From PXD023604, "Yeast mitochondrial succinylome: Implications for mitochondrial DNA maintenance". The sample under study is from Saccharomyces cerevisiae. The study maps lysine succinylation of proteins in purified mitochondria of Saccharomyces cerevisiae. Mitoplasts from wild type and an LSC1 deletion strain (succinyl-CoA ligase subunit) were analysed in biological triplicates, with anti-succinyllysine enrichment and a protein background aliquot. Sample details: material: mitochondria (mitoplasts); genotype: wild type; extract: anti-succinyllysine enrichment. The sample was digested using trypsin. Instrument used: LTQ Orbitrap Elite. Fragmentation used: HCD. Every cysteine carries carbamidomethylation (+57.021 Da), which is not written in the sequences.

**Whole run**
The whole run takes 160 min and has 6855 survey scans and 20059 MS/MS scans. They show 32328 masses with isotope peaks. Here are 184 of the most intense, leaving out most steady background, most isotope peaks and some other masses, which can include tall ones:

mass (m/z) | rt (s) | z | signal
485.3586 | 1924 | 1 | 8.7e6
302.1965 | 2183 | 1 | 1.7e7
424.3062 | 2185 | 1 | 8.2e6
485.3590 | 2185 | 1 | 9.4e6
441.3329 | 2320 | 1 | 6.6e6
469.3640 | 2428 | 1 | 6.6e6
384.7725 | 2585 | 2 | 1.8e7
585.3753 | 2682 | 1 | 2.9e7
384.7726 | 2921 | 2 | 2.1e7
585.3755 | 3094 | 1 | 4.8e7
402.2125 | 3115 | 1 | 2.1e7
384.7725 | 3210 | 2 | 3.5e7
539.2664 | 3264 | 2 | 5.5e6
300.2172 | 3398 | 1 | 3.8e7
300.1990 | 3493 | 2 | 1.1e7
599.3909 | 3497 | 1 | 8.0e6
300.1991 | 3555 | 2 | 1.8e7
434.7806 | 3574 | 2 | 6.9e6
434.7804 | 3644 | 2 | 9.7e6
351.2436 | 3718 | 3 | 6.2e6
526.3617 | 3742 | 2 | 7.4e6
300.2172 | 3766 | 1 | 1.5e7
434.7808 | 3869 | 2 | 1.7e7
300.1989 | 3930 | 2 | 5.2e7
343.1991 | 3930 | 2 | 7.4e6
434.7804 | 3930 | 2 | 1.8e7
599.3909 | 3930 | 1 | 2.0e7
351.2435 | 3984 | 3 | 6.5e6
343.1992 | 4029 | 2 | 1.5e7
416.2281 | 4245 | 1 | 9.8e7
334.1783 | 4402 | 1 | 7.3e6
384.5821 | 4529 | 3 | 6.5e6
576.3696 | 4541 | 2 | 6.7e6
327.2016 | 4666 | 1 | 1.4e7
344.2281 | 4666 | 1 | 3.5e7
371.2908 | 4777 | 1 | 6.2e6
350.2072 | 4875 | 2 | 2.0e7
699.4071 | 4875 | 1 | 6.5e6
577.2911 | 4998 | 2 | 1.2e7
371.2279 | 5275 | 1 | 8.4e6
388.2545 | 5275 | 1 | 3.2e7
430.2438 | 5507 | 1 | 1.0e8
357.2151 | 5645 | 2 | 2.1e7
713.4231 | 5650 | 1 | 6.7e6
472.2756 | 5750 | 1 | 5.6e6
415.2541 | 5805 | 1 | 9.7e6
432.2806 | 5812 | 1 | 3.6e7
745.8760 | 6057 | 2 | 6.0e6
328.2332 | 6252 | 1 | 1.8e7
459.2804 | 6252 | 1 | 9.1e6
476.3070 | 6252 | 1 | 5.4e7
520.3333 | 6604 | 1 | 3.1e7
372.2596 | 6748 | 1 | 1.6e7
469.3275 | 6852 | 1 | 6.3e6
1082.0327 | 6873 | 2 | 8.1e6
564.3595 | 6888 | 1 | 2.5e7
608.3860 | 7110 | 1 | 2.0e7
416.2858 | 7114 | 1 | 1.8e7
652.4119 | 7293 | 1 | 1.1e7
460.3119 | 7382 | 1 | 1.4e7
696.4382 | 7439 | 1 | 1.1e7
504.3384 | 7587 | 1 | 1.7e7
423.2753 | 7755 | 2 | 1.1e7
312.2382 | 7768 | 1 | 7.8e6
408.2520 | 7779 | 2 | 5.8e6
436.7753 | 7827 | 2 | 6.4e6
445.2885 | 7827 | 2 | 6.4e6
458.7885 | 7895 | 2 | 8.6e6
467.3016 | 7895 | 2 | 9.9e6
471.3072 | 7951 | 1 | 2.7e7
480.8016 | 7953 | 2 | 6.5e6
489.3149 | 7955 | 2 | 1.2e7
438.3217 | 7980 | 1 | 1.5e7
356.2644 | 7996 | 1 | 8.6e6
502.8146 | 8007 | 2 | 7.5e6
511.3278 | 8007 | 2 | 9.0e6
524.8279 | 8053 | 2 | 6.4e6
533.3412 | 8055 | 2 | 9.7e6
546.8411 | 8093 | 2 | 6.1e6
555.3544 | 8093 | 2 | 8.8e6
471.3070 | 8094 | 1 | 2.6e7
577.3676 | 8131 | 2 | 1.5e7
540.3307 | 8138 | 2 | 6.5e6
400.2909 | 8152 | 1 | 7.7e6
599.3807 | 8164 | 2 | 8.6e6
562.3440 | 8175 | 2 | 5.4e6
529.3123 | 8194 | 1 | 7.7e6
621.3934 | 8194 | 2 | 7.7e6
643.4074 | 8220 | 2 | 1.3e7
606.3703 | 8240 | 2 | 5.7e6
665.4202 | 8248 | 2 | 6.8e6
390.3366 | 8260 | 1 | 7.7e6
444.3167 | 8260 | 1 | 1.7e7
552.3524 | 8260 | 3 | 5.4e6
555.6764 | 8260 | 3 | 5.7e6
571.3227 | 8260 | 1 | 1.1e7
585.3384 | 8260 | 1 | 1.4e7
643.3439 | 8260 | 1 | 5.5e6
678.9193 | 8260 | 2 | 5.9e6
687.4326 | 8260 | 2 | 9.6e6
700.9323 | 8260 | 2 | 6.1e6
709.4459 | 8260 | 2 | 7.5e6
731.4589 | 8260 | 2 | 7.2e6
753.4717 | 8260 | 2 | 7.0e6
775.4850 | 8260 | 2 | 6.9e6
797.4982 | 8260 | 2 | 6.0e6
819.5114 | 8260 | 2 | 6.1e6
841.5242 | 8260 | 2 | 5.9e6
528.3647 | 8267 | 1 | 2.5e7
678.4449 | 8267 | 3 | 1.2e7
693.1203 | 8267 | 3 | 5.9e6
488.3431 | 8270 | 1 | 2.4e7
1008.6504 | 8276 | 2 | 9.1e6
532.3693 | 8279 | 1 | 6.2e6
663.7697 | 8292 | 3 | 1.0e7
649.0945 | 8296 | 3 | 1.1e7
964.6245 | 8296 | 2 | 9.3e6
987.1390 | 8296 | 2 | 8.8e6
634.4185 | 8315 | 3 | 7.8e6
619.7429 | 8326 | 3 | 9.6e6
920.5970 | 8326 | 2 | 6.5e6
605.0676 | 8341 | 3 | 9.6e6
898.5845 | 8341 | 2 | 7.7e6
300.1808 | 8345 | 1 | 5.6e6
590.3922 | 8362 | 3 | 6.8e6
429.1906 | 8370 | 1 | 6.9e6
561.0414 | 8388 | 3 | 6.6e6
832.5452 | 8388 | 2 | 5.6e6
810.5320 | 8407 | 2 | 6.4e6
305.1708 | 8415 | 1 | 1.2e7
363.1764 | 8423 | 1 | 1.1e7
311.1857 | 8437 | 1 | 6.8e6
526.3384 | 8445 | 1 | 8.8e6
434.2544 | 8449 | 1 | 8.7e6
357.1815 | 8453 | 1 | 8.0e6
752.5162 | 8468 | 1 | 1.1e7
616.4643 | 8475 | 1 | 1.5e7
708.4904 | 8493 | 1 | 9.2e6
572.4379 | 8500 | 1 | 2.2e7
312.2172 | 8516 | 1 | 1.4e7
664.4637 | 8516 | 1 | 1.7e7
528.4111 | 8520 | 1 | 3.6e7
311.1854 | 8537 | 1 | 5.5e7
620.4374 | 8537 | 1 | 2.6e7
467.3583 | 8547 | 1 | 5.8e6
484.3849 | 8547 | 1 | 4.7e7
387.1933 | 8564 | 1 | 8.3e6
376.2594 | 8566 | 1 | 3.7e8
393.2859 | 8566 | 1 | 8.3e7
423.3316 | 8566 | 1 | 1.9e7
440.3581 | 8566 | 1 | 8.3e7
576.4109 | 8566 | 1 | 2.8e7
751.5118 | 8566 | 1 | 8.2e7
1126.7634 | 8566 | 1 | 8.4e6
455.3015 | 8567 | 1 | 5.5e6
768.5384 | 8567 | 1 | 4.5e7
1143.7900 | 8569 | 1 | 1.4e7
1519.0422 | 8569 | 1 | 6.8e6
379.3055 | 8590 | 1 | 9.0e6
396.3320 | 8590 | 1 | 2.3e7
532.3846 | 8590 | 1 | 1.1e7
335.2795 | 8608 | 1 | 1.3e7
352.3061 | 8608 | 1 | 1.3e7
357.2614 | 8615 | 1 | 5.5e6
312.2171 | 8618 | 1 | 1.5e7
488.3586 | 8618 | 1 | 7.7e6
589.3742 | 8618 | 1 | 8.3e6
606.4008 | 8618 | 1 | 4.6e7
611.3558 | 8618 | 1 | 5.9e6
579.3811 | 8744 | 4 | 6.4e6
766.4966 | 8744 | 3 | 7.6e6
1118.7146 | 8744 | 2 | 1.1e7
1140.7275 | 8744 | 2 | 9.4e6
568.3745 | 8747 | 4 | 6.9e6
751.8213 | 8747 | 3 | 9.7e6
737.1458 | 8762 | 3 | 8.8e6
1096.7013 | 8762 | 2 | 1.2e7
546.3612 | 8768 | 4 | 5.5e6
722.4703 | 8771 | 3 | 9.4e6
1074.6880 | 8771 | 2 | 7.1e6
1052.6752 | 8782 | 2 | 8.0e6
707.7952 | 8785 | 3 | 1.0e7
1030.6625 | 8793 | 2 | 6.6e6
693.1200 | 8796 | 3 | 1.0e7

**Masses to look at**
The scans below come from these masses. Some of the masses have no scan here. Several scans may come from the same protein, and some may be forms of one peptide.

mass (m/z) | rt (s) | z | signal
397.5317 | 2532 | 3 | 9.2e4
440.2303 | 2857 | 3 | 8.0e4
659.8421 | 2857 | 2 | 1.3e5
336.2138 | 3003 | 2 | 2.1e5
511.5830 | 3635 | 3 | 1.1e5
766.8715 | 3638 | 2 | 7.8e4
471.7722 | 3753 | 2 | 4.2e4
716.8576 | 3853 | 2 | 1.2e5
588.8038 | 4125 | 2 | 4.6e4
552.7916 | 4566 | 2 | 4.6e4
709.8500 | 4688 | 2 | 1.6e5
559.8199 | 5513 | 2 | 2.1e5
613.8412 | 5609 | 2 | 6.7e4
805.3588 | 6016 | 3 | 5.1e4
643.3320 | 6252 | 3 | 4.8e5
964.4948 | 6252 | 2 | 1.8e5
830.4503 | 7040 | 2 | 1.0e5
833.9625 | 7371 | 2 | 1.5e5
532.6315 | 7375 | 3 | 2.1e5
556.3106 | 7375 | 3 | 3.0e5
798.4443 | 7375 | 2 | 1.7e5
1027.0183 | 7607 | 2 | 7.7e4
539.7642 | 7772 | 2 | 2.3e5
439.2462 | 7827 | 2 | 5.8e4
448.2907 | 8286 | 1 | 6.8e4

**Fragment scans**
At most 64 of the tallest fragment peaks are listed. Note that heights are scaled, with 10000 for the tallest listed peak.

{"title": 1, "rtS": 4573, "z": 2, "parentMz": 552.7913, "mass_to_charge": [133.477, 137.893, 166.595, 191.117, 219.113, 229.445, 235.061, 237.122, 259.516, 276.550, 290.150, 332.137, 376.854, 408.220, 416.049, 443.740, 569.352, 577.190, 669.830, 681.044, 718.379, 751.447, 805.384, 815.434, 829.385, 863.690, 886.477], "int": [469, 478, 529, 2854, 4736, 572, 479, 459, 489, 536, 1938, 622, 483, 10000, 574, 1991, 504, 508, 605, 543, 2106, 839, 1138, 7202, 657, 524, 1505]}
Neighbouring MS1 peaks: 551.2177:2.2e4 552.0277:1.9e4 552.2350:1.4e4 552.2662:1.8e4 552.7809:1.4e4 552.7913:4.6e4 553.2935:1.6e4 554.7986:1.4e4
Peak assignments:
a2: 191.117
b2: 219.113
b3: 290.150
y6²⁺: 408.220
y7²⁺: 443.740
y5: 718.379
y6: 815.434
y7: 886.477
Best candidate: AFAPPKM(+15.99)VK(+100.02) (0.55) / AFAPPK(+100.02)M(+15.99)VK (0.35)
The peaks do not settle the modification site.
Protein: 2-isopropylmalate synthase 2, mitochondrial (LEU9, Q12166)

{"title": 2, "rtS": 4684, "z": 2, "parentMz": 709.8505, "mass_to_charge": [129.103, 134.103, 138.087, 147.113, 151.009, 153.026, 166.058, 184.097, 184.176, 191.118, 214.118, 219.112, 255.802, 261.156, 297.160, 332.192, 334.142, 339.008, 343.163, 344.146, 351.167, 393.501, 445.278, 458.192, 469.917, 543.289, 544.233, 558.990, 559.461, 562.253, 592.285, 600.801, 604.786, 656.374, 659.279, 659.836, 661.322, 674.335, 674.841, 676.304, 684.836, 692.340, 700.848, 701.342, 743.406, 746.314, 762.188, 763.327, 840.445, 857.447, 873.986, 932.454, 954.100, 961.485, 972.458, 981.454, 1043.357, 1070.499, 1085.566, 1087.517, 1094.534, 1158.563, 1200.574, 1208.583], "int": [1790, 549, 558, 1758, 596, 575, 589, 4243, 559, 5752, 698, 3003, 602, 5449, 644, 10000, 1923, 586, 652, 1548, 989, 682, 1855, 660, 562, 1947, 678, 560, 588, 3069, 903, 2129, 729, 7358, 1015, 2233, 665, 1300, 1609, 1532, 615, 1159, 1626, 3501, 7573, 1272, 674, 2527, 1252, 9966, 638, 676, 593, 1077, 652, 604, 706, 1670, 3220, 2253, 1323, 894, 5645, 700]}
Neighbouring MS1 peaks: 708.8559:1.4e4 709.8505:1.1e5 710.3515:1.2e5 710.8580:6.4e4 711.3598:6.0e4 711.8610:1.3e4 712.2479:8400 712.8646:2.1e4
Peak assignments:
y1-H2O: 129.103
y1: 147.113
a2: 191.118
b2: 219.112
y2: 261.156
y3: 332.192
b3: 334.142
internal K(+100.02)N: 343.163
internal DK(+100.02): 344.146
y4: 445.278
internal DK(+100.02)N: 458.192
y9²⁺: 543.289
b4-H2O: 544.233
b4: 562.253
y10-NH3²⁺: 592.285
y10²⁺: 600.801
y6: 656.374
b5-NH3: 659.279
y11²⁺: 674.335
y11²⁺ M+1: 674.841
b5: 676.304
precursor-H2O²⁺: 700.848
precursor-NH3²⁺: 701.342
y7: 743.406
b6-NH3: 746.314
b6: 763.327
y8: 857.447
b9-NH3: 1070.499
y9: 1085.566
b9: 1087.517
b10: 1158.563
y10: 1200.574
Best candidate: AFDK(+100.02)NSPNIANK (0.99)
Protein: Acyl carrier protein, mitochondrial (ACP1, P32463)

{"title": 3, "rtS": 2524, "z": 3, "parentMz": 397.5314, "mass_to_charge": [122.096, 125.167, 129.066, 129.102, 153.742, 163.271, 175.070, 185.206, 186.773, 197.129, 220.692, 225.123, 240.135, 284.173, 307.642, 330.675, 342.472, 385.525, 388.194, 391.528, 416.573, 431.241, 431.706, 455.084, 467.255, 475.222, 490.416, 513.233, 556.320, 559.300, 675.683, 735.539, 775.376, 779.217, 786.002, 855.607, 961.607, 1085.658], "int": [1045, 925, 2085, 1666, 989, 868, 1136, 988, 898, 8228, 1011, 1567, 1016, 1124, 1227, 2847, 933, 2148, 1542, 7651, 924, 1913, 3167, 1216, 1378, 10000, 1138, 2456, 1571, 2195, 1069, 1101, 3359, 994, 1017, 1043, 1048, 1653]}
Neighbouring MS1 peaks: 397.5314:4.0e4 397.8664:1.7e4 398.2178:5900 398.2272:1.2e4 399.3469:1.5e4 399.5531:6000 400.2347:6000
Peak assignments:
y1-H2O: 129.102
internal SS: 175.070
b2-NH3: 225.123
y2: 284.173
y5²⁺: 330.675
y6²⁺: 388.194
precursor-H2O³⁺: 391.528
y3: 431.241
y7²⁺: 431.706
y8²⁺: 475.222
b5-H2O: 513.233
y4: 559.300
y6: 775.376
Best candidate: QISSDTQFHK (0.99)
Protein: Acyl carrier protein, mitochondrial (ACP1, P32463)

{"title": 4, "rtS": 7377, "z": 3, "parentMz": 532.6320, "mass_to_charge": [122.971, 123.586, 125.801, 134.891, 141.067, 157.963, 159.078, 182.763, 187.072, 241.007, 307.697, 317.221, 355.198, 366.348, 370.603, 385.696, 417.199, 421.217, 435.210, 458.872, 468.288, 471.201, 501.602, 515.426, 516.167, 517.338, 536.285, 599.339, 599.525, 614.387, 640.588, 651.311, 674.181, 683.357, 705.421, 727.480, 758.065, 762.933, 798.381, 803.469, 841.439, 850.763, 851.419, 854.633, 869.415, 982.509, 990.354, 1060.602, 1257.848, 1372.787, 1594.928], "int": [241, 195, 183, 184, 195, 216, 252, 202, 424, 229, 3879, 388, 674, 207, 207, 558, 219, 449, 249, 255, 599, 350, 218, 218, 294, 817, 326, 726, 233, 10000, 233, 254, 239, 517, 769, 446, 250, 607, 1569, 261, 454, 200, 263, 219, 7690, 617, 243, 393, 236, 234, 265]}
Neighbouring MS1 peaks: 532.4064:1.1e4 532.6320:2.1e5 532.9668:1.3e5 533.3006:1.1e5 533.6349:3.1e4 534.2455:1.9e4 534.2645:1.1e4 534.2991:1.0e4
Peak assignments:
a2: 159.078
b2: 187.072
y6²⁺: 307.697
y3: 317.221
internal PSLG: 355.198
b8²⁺: 435.210
internal HDFA: 471.201
y5: 517.338
b5: 536.285
y11²⁺: 599.339
y6: 614.387
b6: 651.311
y13²⁺: 705.421
y7: 727.480
y14²⁺: 762.933
b7: 798.381
b8-H2O: 851.419
b8: 869.415
b9: 982.509
y10: 1060.602
Best candidate: ADVIHDFAIPSLGIK (0.99)
Protein: Cytochrome c oxidase subunit 2 (COX2, P00410)

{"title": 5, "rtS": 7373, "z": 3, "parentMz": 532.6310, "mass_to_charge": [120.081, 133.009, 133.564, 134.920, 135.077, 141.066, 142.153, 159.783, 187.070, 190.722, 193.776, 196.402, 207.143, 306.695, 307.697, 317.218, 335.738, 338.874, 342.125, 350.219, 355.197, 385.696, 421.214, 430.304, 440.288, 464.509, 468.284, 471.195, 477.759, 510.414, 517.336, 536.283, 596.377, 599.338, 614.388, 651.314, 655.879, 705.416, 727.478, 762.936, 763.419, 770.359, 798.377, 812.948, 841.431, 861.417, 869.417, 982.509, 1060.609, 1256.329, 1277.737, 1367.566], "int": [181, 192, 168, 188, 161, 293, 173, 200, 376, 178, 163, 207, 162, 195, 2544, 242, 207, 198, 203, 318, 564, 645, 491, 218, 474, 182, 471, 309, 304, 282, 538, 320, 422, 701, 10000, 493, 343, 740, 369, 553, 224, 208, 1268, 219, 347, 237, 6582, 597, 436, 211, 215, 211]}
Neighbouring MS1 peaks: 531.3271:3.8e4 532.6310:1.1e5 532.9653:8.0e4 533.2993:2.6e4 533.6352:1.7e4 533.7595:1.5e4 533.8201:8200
The same precursor as scan 4 and at about the same time. Recurring here: scan 4's y5, y6, y6²⁺, y7, y10, y11²⁺, y13²⁺ and y14²⁺.
Peak assignments:
imm F: 120.081
b2: 187.070
y4-NH3²⁺: 207.143
y6²⁺: 307.697
y3: 317.218
internal VIH: 350.219
internal PSLG: 355.197
y4: 430.304
internal PSLGI: 468.284
y5: 517.336
b5: 536.283
y6-H2O: 596.377
y11²⁺: 599.338
y6: 614.388
b6: 651.314
y12²⁺: 655.879
y13²⁺: 705.416
y7: 727.478
y14²⁺: 762.936
b7: 798.377
b8: 869.417
b9: 982.509
y10: 1060.609
Best candidate: ADVIHDFAIPSLGIK (0.99)
Protein: Cytochrome c oxidase subunit 2 (COX2, P00410)

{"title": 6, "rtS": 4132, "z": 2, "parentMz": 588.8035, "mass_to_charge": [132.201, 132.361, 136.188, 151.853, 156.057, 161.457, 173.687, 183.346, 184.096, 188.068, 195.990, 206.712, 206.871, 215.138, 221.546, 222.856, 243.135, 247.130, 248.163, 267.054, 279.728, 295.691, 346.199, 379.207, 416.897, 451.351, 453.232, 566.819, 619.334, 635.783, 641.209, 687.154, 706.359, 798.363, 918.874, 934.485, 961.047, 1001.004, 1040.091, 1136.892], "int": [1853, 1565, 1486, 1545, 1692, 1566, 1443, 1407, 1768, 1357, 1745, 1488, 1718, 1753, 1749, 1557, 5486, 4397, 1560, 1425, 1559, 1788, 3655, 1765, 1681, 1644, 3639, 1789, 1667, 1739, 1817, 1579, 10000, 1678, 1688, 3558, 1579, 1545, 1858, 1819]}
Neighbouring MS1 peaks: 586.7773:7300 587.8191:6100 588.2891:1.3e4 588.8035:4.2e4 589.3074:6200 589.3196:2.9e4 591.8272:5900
Peak assignments:
a2: 215.138
b2: 243.135
y2: 248.163
b3-H2O: 453.232
y5: 619.334
y6: 706.359
b6-H2O: 798.363
y7: 934.485
Best candidate: ELK(+100.02)SEEITK (0.60) / another sequence or form (0.40)
Protein: 2-isopropylmalate synthase 2, mitochondrial (LEU9, Q12166), if the peptide is right

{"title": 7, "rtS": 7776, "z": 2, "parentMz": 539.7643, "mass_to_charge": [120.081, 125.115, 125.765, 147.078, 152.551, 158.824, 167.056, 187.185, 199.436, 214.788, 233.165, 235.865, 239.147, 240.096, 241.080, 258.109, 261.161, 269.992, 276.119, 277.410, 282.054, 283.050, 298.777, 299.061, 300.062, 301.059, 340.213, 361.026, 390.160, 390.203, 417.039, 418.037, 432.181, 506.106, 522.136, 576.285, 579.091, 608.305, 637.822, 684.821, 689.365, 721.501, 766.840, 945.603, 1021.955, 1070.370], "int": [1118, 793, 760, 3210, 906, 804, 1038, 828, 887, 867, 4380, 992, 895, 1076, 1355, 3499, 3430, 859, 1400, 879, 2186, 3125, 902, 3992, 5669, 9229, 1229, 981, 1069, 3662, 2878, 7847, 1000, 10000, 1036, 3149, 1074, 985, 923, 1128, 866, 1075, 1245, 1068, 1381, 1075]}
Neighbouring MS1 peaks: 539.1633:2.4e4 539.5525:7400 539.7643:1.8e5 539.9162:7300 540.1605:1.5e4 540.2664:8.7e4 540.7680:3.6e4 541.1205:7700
Peak assignments:
imm F: 120.081
y1: 147.078
a2: 233.165
y2-H2O: 258.109
b2: 261.161
y2: 276.119
y3: 390.160
b3: 390.203
b4: 576.285
b5: 689.365
Best candidate: FLEWLNEQ (0.99)
Protein: Cytochrome c oxidase subunit 2 (COX2, P00410)

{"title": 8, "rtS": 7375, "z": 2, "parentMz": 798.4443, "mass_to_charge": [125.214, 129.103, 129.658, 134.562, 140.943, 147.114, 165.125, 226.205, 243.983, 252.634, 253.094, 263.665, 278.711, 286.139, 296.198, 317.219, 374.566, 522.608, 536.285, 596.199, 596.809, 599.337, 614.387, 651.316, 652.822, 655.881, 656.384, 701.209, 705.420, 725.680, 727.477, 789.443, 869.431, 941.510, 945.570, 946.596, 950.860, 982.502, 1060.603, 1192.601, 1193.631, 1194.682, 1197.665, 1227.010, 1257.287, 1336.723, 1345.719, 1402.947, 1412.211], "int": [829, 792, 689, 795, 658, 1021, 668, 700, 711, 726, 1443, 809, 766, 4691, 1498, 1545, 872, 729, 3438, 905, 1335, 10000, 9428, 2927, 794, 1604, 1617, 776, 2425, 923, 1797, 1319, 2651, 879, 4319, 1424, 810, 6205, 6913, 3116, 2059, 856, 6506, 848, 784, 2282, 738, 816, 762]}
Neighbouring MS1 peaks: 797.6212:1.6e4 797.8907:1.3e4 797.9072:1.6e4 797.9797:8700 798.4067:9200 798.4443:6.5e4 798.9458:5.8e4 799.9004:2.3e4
The same neutral mass as scan 4, at another charge and at about the same time. Recurring here: scan 4's b8, b9, y3, y6, y7, y10, y11²⁺ and y13²⁺.
Peak assignments:
y1-H2O: 129.103
y1: 147.114
internal HD: 253.094
b3: 286.139
y3: 317.219
b5: 536.285
y11²⁺: 599.337
y6: 614.387
b6: 651.316
y12²⁺: 655.881
y12²⁺ M+1: 656.384
y13²⁺: 705.420
y7: 727.477
precursor-H2O²⁺: 789.443
b8: 869.431
y9: 945.570
b9: 982.502
y10: 1060.603
y11: 1197.665
Best candidate: ADVIHDFAIPSLGIK (0.99)
Protein: Cytochrome c oxidase subunit 2 (COX2, P00410)

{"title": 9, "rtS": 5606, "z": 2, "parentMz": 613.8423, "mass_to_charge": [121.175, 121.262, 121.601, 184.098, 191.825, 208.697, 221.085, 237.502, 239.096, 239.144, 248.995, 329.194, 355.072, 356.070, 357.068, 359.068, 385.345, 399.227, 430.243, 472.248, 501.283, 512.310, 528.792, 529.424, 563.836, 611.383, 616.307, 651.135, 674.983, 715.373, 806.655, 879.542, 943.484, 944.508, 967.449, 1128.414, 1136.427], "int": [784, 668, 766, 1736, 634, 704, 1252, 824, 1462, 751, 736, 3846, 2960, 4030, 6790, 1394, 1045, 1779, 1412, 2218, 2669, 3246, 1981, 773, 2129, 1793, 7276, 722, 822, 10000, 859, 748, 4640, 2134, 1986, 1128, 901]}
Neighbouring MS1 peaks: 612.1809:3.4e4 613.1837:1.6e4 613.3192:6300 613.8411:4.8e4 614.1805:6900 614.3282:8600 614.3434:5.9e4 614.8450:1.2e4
Peak assignments:
y3: 329.194
b7²⁺: 399.227
y4: 430.243
y8²⁺: 472.248
y5: 501.283
b4: 512.310
y9²⁺: 528.792
b5: 611.383
y6: 616.307
y7: 715.373
y8: 943.484
Best candidate: LGIK(+100.02)VDATPGR (0.90)
Protein: Cytochrome c oxidase subunit 2 (COX2, P00410)

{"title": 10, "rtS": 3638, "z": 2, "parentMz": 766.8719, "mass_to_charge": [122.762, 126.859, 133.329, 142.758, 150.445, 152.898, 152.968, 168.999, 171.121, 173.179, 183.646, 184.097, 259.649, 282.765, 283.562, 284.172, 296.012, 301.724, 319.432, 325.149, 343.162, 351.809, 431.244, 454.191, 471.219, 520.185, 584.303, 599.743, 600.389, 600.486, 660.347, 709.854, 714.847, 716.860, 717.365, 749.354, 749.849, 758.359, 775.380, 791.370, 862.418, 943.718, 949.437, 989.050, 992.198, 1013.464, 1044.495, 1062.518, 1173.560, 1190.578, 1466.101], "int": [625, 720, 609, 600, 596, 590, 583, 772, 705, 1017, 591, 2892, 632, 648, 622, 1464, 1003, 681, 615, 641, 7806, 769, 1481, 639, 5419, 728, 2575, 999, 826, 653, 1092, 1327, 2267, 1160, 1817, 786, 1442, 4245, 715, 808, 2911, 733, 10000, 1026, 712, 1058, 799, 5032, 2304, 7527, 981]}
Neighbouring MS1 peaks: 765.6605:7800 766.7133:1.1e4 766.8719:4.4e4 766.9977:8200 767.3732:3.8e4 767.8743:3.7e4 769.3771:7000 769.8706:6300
Against scan 3, the neutral mass is about 342.16 Da heavier. Recurring here: that scan's y2, y3 and y6.
Peak assignments:
y2: 284.172
b2-H2O: 325.149
b2: 343.162
y3: 431.244
b3-NH3: 454.191
b3: 471.219
b4: 584.303
y5: 660.347
y11²⁺: 709.854
b6: 758.359
y6: 775.380
y7: 862.418
y8: 949.437
y9-H2O: 1044.495
y9: 1062.518
y10-NH3: 1173.560
y10: 1190.578
Best candidate: NK(+100.02)QISSDTQFHK (0.90)
Protein: Acyl carrier protein, mitochondrial (ACP1, P32463)

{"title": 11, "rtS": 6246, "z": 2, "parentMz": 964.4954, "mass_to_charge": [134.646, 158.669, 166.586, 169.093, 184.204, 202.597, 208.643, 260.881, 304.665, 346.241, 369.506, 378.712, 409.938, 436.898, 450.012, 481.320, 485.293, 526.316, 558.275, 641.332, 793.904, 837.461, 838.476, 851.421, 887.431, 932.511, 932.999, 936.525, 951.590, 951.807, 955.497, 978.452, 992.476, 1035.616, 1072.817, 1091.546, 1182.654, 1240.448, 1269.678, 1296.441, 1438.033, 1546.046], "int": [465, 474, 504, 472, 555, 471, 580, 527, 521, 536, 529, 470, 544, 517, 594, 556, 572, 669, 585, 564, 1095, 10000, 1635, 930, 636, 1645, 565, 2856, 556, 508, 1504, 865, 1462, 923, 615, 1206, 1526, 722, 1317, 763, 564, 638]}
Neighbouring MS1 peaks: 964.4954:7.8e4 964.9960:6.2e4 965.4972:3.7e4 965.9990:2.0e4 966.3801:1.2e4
Peak assignments:
y4: 526.316
b5: 558.275
y5: 641.332
y14²⁺: 793.904
y7: 837.461
y15²⁺: 851.421
precursor-CH4SO²⁺: 932.511
y8: 936.525
precursor-H2O²⁺: 955.497
b9: 992.476
y9: 1035.616
b10: 1091.546
y10: 1182.654
y11: 1269.678
Best candidate: LLDTDTSM(+15.99)VVPVDTHIR (0.99)
Protein: Cytochrome c oxidase subunit 2 (COX2, P00410)

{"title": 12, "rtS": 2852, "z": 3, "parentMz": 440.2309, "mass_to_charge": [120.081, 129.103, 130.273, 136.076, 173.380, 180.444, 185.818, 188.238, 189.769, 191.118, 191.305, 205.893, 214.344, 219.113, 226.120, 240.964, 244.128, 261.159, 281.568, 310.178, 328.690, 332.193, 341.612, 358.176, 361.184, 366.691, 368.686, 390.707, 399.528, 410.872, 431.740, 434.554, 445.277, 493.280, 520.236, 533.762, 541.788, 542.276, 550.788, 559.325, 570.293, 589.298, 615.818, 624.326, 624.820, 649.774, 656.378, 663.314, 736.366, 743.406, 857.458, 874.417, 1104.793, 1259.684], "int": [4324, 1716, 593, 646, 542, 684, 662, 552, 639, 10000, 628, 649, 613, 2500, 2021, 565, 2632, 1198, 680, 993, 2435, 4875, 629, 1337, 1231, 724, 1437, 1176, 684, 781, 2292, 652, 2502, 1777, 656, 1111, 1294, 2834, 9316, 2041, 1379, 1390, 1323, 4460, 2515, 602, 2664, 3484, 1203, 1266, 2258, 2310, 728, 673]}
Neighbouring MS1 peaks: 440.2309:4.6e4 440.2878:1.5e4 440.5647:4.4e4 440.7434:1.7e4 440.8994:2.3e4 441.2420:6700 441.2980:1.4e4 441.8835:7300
Compared with scan 2, the neutral mass is about 100.02 Da lighter. Recurring here: that scan's b2, y2, y3, y4, y6, y7 and y8. Shifted by that mass, divided by the ion's charge: scan 2's b6 to 663.314, y9²⁺ to 493.280, y10²⁺ to 550.788, y11²⁺ to 624.326.
Peak assignments:
imm F: 120.081
y1-H2O: 129.103
a2: 191.118
b2: 219.113
y2-NH3: 244.128
y2: 261.159
y6²⁺: 328.690
y3: 332.193
internal DKN: 358.176
precursor-NH3³⁺: 434.554
y4: 445.277
y9²⁺: 493.280
y10-H2O²⁺: 541.788
y10-NH3²⁺: 542.276
y10²⁺: 550.788
y5: 559.325
y11-NH3²⁺: 615.818
y11²⁺: 624.326
y6: 656.378
b6: 663.314
y7: 743.406
y8: 857.458
b8: 874.417
Best candidate: AFDKNSPNIANK (0.99)
Protein: Acyl carrier protein, mitochondrial (ACP1, P32463)

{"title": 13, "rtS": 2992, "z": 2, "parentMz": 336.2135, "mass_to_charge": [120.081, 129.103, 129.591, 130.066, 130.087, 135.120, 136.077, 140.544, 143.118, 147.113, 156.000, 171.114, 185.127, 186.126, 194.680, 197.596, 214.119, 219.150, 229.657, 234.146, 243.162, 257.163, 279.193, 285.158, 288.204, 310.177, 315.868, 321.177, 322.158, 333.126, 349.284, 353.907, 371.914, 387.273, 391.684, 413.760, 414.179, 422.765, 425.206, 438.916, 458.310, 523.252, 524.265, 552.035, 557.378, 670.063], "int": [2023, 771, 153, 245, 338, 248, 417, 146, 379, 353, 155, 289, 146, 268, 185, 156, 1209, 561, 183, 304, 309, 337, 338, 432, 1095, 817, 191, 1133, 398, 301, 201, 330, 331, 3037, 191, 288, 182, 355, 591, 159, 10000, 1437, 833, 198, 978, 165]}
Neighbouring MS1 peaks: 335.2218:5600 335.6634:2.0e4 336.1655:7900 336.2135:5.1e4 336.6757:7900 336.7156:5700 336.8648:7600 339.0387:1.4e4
Peak assignments: no ion series assigned
Best candidate: unidentified

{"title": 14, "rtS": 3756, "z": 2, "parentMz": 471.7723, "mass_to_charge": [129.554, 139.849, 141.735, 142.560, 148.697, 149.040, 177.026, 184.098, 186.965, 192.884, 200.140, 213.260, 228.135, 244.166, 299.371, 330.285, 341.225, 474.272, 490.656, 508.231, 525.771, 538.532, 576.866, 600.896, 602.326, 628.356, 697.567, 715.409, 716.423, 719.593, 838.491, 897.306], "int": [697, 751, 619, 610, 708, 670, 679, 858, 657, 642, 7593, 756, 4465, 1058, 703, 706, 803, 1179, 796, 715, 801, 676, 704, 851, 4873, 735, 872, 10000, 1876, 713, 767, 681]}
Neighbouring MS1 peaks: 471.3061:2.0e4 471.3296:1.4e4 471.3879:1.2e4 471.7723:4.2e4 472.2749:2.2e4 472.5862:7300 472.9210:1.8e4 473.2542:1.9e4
Peak assignments:
a2: 200.140
b2: 228.135
b3: 341.225
y3: 474.272
y4: 602.326
y5: 715.409
Best candidate: NIIQAK(+100.02)R (0.80) / another sequence or form (0.20)
Protein: Large ribosomal subunit protein uL30A (RPL7A, P05737) (or a close relative), if the peptide is right

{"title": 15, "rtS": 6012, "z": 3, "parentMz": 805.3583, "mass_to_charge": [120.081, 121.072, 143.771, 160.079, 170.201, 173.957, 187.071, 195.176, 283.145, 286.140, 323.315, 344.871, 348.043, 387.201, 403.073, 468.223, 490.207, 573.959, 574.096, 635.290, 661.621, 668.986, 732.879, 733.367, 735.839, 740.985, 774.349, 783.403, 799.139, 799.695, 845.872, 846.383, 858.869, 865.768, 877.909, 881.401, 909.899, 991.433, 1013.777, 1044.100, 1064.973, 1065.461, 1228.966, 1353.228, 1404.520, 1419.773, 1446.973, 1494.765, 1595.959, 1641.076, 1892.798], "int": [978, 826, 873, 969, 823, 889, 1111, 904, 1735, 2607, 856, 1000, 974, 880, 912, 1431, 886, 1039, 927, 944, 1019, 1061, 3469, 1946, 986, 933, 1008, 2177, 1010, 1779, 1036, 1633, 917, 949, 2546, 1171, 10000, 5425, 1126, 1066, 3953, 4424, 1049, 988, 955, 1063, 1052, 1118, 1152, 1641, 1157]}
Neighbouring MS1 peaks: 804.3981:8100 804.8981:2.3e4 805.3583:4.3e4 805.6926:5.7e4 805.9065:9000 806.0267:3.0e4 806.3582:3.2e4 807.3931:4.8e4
Peak assignments:
imm F: 120.081
b2: 187.071
b3: 286.140
b6-H2O: 635.290
precursor-NH3³⁺: 799.695
y15²⁺: 845.872
y17-CH4SO²⁺: 877.909
y16²⁺: 881.401
y17²⁺: 909.899
y18²⁺: 991.433
y19²⁺: 1064.973
b18-H2O: 1892.798
Best candidate: EGVFYGACSELCGTGHANM(+15.99)PIK (0.90)
Protein: Cytochrome c oxidase subunit 2 (COX2, P00410)

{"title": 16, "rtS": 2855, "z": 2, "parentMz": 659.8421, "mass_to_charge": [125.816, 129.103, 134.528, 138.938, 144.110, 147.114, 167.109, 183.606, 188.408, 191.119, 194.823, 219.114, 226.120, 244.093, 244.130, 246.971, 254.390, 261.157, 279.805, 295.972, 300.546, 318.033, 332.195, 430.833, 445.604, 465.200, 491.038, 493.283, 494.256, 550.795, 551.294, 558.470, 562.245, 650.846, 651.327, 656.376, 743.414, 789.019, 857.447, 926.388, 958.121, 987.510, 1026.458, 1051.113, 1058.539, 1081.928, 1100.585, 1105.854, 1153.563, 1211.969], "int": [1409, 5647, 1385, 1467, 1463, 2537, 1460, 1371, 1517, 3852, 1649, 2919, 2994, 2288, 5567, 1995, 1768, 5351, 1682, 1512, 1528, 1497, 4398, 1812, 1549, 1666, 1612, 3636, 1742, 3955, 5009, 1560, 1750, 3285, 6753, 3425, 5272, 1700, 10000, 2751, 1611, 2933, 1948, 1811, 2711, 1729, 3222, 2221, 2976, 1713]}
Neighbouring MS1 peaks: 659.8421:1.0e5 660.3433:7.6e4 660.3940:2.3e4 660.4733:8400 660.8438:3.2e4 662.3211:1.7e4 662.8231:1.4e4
The same neutral mass as scan 12, in a different charge state and at about the same time. The peaks in common include that scan's b2, y2, y3, y6, y7, y8, y9²⁺ and y10²⁺.
Peak assignments:
y1-H2O: 129.103
y1: 147.114
a2: 191.119
b2: 219.114
y2-NH3: 244.130
y2: 261.157
y3: 332.195
y9²⁺: 493.283
b9²⁺: 494.256
y10²⁺: 550.795
y10²⁺ M+1: 551.294
precursor-H2O²⁺: 650.846
precursor-NH3²⁺: 651.327
y6: 656.376
y7: 743.414
y8: 857.447
b9: 987.510
b10: 1058.539
y10: 1100.585
Best candidate: AFDKNSPNIANK (0.99)
Protein: Acyl carrier protein, mitochondrial (ACP1, P32463)

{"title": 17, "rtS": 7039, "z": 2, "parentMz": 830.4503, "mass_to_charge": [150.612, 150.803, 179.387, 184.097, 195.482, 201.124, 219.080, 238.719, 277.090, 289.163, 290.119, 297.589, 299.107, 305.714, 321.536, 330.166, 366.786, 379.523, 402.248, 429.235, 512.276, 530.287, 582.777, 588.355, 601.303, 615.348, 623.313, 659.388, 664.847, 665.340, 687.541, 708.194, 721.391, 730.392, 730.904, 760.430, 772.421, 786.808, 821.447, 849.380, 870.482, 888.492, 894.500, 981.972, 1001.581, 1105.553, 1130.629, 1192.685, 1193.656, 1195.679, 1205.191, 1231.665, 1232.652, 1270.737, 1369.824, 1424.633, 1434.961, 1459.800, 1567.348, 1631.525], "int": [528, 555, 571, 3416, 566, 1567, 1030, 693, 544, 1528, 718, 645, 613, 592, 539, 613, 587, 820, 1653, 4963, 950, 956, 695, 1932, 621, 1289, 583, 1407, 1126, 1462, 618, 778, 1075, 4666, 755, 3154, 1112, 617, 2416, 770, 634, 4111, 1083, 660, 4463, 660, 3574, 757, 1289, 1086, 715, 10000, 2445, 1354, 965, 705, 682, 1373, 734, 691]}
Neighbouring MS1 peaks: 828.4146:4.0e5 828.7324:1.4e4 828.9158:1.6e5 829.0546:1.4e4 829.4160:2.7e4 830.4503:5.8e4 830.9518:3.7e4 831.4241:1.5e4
Peak assignments:
b2: 201.124
y2: 289.163
internal K(+100.02)T: 330.166
y3: 402.248
b3: 429.235
b4-H2O: 512.276
b4: 530.287
y5: 588.355
y6: 659.388
y12-H2O²⁺: 721.391
y12²⁺: 730.392
y7: 760.430
b6: 772.421
precursor-H2O²⁺: 821.447
y8-H2O: 870.482
y8: 888.492
y9: 1001.581
y10: 1130.629
y11: 1231.665
y12: 1459.800
Best candidate: SLK(+100.02)TELQTASVLNR (0.90)
Protein: ATP synthase subunit epsilon, mitochondrial (ATP15, P21306)

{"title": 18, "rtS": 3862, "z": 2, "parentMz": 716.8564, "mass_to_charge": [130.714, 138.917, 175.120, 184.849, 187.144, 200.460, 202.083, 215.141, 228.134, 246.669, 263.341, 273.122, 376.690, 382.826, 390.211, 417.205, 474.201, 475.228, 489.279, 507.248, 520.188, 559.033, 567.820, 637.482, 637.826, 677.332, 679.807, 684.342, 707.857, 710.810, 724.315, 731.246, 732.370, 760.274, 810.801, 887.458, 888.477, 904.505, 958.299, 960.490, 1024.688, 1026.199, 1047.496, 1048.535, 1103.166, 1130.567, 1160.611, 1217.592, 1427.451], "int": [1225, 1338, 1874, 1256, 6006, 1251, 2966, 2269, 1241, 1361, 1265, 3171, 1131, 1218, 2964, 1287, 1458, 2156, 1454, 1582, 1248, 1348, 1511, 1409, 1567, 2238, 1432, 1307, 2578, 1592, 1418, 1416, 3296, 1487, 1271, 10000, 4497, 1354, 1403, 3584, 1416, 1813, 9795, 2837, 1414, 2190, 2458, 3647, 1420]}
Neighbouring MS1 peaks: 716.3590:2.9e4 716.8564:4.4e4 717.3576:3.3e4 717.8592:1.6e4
Peak assignments:
y1: 175.120
b3: 273.122
y3: 390.211
y4: 489.279
y10²⁺: 637.826
precursor-H2O²⁺: 707.857
y6: 732.370
y7: 960.490
y8: 1047.496
y9: 1160.611
Best candidate: SANLSK(+100.02)DQVSQR (0.90)
Protein: Acyl carrier protein, mitochondrial (ACP1, P32463)

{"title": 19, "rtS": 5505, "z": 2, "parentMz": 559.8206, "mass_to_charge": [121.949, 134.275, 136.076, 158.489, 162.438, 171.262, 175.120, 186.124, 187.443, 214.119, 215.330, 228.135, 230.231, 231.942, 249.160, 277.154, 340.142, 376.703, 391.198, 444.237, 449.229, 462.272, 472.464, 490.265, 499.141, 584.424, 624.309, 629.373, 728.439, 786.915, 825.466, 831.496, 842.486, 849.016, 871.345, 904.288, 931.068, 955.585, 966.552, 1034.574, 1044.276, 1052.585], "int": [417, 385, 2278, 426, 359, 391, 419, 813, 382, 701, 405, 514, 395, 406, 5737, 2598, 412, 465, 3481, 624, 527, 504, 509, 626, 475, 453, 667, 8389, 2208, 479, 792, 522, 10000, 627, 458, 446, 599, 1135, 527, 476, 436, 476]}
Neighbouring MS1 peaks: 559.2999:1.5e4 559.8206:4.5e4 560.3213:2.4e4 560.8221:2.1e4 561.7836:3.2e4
Peak assignments:
imm Y: 136.076
y1: 175.120
internal NV-CO: 186.124
internal NV: 214.119
internal LN: 228.135
a2: 249.160
b2: 277.154
b3: 391.198
a4: 462.272
b4: 490.265
y6: 629.373
y7: 728.439
y8-NH3: 825.466
y8: 842.486
Best candidate: YLNVAAQAIR (0.99)
Protein: ATP synthase subunit epsilon, mitochondrial (ATP15, P21306)

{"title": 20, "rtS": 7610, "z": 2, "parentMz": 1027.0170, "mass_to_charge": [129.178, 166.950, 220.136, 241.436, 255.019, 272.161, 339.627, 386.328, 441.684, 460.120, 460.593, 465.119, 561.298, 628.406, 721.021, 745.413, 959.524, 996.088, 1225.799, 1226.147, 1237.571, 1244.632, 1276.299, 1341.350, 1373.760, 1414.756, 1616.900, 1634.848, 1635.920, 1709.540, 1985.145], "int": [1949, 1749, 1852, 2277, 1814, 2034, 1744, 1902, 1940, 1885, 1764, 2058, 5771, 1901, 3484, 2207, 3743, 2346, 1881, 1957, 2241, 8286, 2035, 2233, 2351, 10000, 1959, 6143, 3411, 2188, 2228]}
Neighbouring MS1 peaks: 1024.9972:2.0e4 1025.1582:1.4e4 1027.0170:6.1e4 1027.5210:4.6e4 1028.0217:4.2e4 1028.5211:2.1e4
Peak assignments: no ion series assigned
Best candidate: no peptide assigned

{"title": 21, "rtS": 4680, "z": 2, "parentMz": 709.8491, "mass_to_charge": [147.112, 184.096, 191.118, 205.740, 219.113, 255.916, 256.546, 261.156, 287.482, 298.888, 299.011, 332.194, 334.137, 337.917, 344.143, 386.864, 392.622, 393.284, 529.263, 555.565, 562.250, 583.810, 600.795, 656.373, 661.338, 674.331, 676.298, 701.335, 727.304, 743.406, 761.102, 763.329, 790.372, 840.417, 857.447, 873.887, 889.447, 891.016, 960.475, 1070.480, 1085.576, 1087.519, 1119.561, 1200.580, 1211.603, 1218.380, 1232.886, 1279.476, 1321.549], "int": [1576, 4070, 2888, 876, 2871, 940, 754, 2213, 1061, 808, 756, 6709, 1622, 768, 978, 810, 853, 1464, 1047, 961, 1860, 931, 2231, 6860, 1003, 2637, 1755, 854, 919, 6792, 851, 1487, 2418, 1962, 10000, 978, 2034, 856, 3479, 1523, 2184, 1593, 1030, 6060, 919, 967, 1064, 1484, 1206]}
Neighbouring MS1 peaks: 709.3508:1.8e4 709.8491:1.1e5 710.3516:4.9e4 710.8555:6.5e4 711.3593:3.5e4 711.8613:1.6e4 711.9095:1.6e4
The same precursor as scan 2 and at about the same time. Recurring here: that scan's y3, y6, y7, y8, y9, y10, y10²⁺ and y11²⁺.
Peak assignments:
y1: 147.112
a2: 191.118
b2: 219.113
y2: 261.156
y3: 332.194
b3: 334.137
internal DK(+100.02): 344.143
b4: 562.250
y10²⁺: 600.795
y6: 656.373
y11²⁺: 674.331
b5: 676.298
precursor-NH3²⁺: 701.335
y7: 743.406
b6: 763.329
y8-NH3: 840.417
y8: 857.447
b9-NH3: 1070.480
y9: 1085.576
b9: 1087.519
y10: 1200.580
Best candidate: AFDK(+100.02)NSPNIANK (0.99)
Protein: Acyl carrier protein, mitochondrial (ACP1, P32463)

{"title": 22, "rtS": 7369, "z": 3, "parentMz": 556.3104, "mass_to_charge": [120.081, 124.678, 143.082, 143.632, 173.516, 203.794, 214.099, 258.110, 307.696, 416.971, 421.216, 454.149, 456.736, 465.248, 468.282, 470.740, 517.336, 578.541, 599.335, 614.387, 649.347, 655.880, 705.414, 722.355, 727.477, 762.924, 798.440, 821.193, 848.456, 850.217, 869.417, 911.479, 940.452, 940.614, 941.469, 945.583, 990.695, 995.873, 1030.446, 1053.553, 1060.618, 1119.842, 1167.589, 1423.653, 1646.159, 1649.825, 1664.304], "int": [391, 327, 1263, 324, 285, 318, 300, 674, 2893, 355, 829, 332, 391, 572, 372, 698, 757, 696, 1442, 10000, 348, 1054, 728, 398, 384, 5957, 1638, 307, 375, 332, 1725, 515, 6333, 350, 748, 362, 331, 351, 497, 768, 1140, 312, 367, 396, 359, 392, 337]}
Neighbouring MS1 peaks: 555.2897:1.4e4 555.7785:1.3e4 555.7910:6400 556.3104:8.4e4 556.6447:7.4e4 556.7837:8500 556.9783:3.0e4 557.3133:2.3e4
Relative to scan 4, the neutral mass is about 71.04 Da heavier. The two peak together, so the shorter may have broken off the longer in the ion source. Recurring here: scan 4's y5, y6, y6²⁺, y7, y10, y11²⁺, y13²⁺ and y14²⁺. Moved by the same mass: scan 4's b2 to 258.110 (b3 here), b6 to 722.355 (b7 here), b7 to 869.417 (b8 here), b8 to 940.452 (b9 here), b9 to 1053.553 (b10 here).
Peak assignments:
imm F: 120.081
b2: 143.082
b3: 258.110
y6²⁺: 307.696
internal DVIH: 465.248
internal PSLGI: 468.282
y5: 517.336
y11²⁺: 599.335
y6: 614.387
y12²⁺: 655.880
y13²⁺: 705.414
b7: 722.355
y7: 727.477
y14²⁺: 762.924
y15²⁺: 798.440
b8: 869.417
b9: 940.452
y9: 945.583
b10: 1053.553
y10: 1060.618
Best candidate: AADVIHDFAIPSLGIK (0.99)
Protein: Cytochrome c oxidase subunit 2 (COX2, P00410)

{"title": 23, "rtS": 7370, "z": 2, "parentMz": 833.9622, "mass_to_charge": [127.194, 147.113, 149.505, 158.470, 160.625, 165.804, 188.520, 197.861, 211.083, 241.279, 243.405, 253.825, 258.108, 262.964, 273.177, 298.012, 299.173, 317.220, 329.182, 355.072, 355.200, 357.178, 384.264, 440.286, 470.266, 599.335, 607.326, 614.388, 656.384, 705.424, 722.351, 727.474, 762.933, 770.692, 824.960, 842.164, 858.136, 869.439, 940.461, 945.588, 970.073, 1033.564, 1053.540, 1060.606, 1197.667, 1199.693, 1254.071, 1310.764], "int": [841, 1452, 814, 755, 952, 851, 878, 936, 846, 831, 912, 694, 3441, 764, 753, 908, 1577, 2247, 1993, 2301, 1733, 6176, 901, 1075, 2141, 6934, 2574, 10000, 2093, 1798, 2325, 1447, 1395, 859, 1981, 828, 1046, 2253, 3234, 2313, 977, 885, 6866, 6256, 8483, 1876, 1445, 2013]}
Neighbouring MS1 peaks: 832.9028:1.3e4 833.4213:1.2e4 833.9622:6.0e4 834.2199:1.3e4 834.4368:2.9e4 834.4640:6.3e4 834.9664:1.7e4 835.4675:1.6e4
The same neutral mass as scan 22, in a different charge state and at about the same time. The peaks in common include that scan's b10, y6, y7, y9, y10, y11²⁺, y13²⁺ and y14²⁺.
Peak assignments:
y1: 147.113
b3: 258.108
y3: 317.220
a4: 329.182
internal PSLG: 355.200
b4: 357.178
b5: 470.266
y11²⁺: 599.335
b6: 607.326
y6: 614.388
y13²⁺: 705.424
b7: 722.351
y7: 727.474
y14²⁺: 762.933
precursor-H2O²⁺: 824.960
b9: 940.461
y9: 945.588
b10: 1053.540
y10: 1060.606
y11: 1197.667
y12: 1310.764
Best candidate: AADVIHDFAIPSLGIK (0.99)
Protein: Cytochrome c oxidase subunit 2 (COX2, P00410)

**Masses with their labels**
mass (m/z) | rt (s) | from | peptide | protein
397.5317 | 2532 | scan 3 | QISSDTQFHK | ACP1
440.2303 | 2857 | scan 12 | AFDKNSPNIANK | ACP1
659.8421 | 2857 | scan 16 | AFDKNSPNIANK | ACP1
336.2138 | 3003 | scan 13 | no label | -
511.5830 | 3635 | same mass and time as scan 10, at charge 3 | NK(+100.02)QISSDTQFHK | ACP1
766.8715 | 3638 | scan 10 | NK(+100.02)QISSDTQFHK | ACP1
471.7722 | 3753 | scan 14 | NIIQAK(+100.02)R (uncertain) | RPL7A (or a close relative), if the peptide is right
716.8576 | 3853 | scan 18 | SANLSK(+100.02)DQVSQR | ACP1
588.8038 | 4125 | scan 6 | ELK(+100.02)SEEITK (uncertain) | LEU9, if the peptide is right
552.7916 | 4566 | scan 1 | AFAPPKM(+15.99)VK(+100.02) (site uncertain) | LEU9
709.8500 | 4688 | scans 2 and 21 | AFDK(+100.02)NSPNIANK | ACP1
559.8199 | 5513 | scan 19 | YLNVAAQAIR | ATP15
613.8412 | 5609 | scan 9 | LGIK(+100.02)VDATPGR | COX2
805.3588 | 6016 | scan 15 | EGVFYGACSELCGTGHANM(+15.99)PIK | COX2
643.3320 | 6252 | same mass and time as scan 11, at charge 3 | LLDTDTSM(+15.99)VVPVDTHIR | COX2
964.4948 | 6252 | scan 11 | LLDTDTSM(+15.99)VVPVDTHIR | COX2
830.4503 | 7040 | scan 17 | SLK(+100.02)TELQTASVLNR | ATP15
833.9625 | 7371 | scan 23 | AADVIHDFAIPSLGIK | COX2
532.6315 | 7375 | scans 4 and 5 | ADVIHDFAIPSLGIK | COX2
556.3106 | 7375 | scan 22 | AADVIHDFAIPSLGIK | COX2
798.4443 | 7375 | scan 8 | ADVIHDFAIPSLGIK | COX2
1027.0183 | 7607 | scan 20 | no label | -
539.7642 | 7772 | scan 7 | FLEWLNEQ | COX2
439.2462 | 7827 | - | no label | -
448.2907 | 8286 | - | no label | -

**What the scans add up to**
- Scans 2, 3, 10, 12, 16, 18 and 21: 4 peptides of Acyl carrier protein, mitochondrial (ACP1, P32463). These scans cover residues 37-48 and 55-76 of its 125 residues.
- Scans 4, 5, 7, 8, 9, 11, 15, 22 and 23: 6 peptides of Cytochrome c oxidase subunit 2 (COX2, P00410). These scans cover residues 160-176, 181-203, 214-235 and 244-251 of its 251 residues.
- Scans 17 and 19: 2 peptides of ATP synthase subunit epsilon, mitochondrial (ATP15, P21306). These scans cover residues 14-23 and 25-38 of its 62 residues.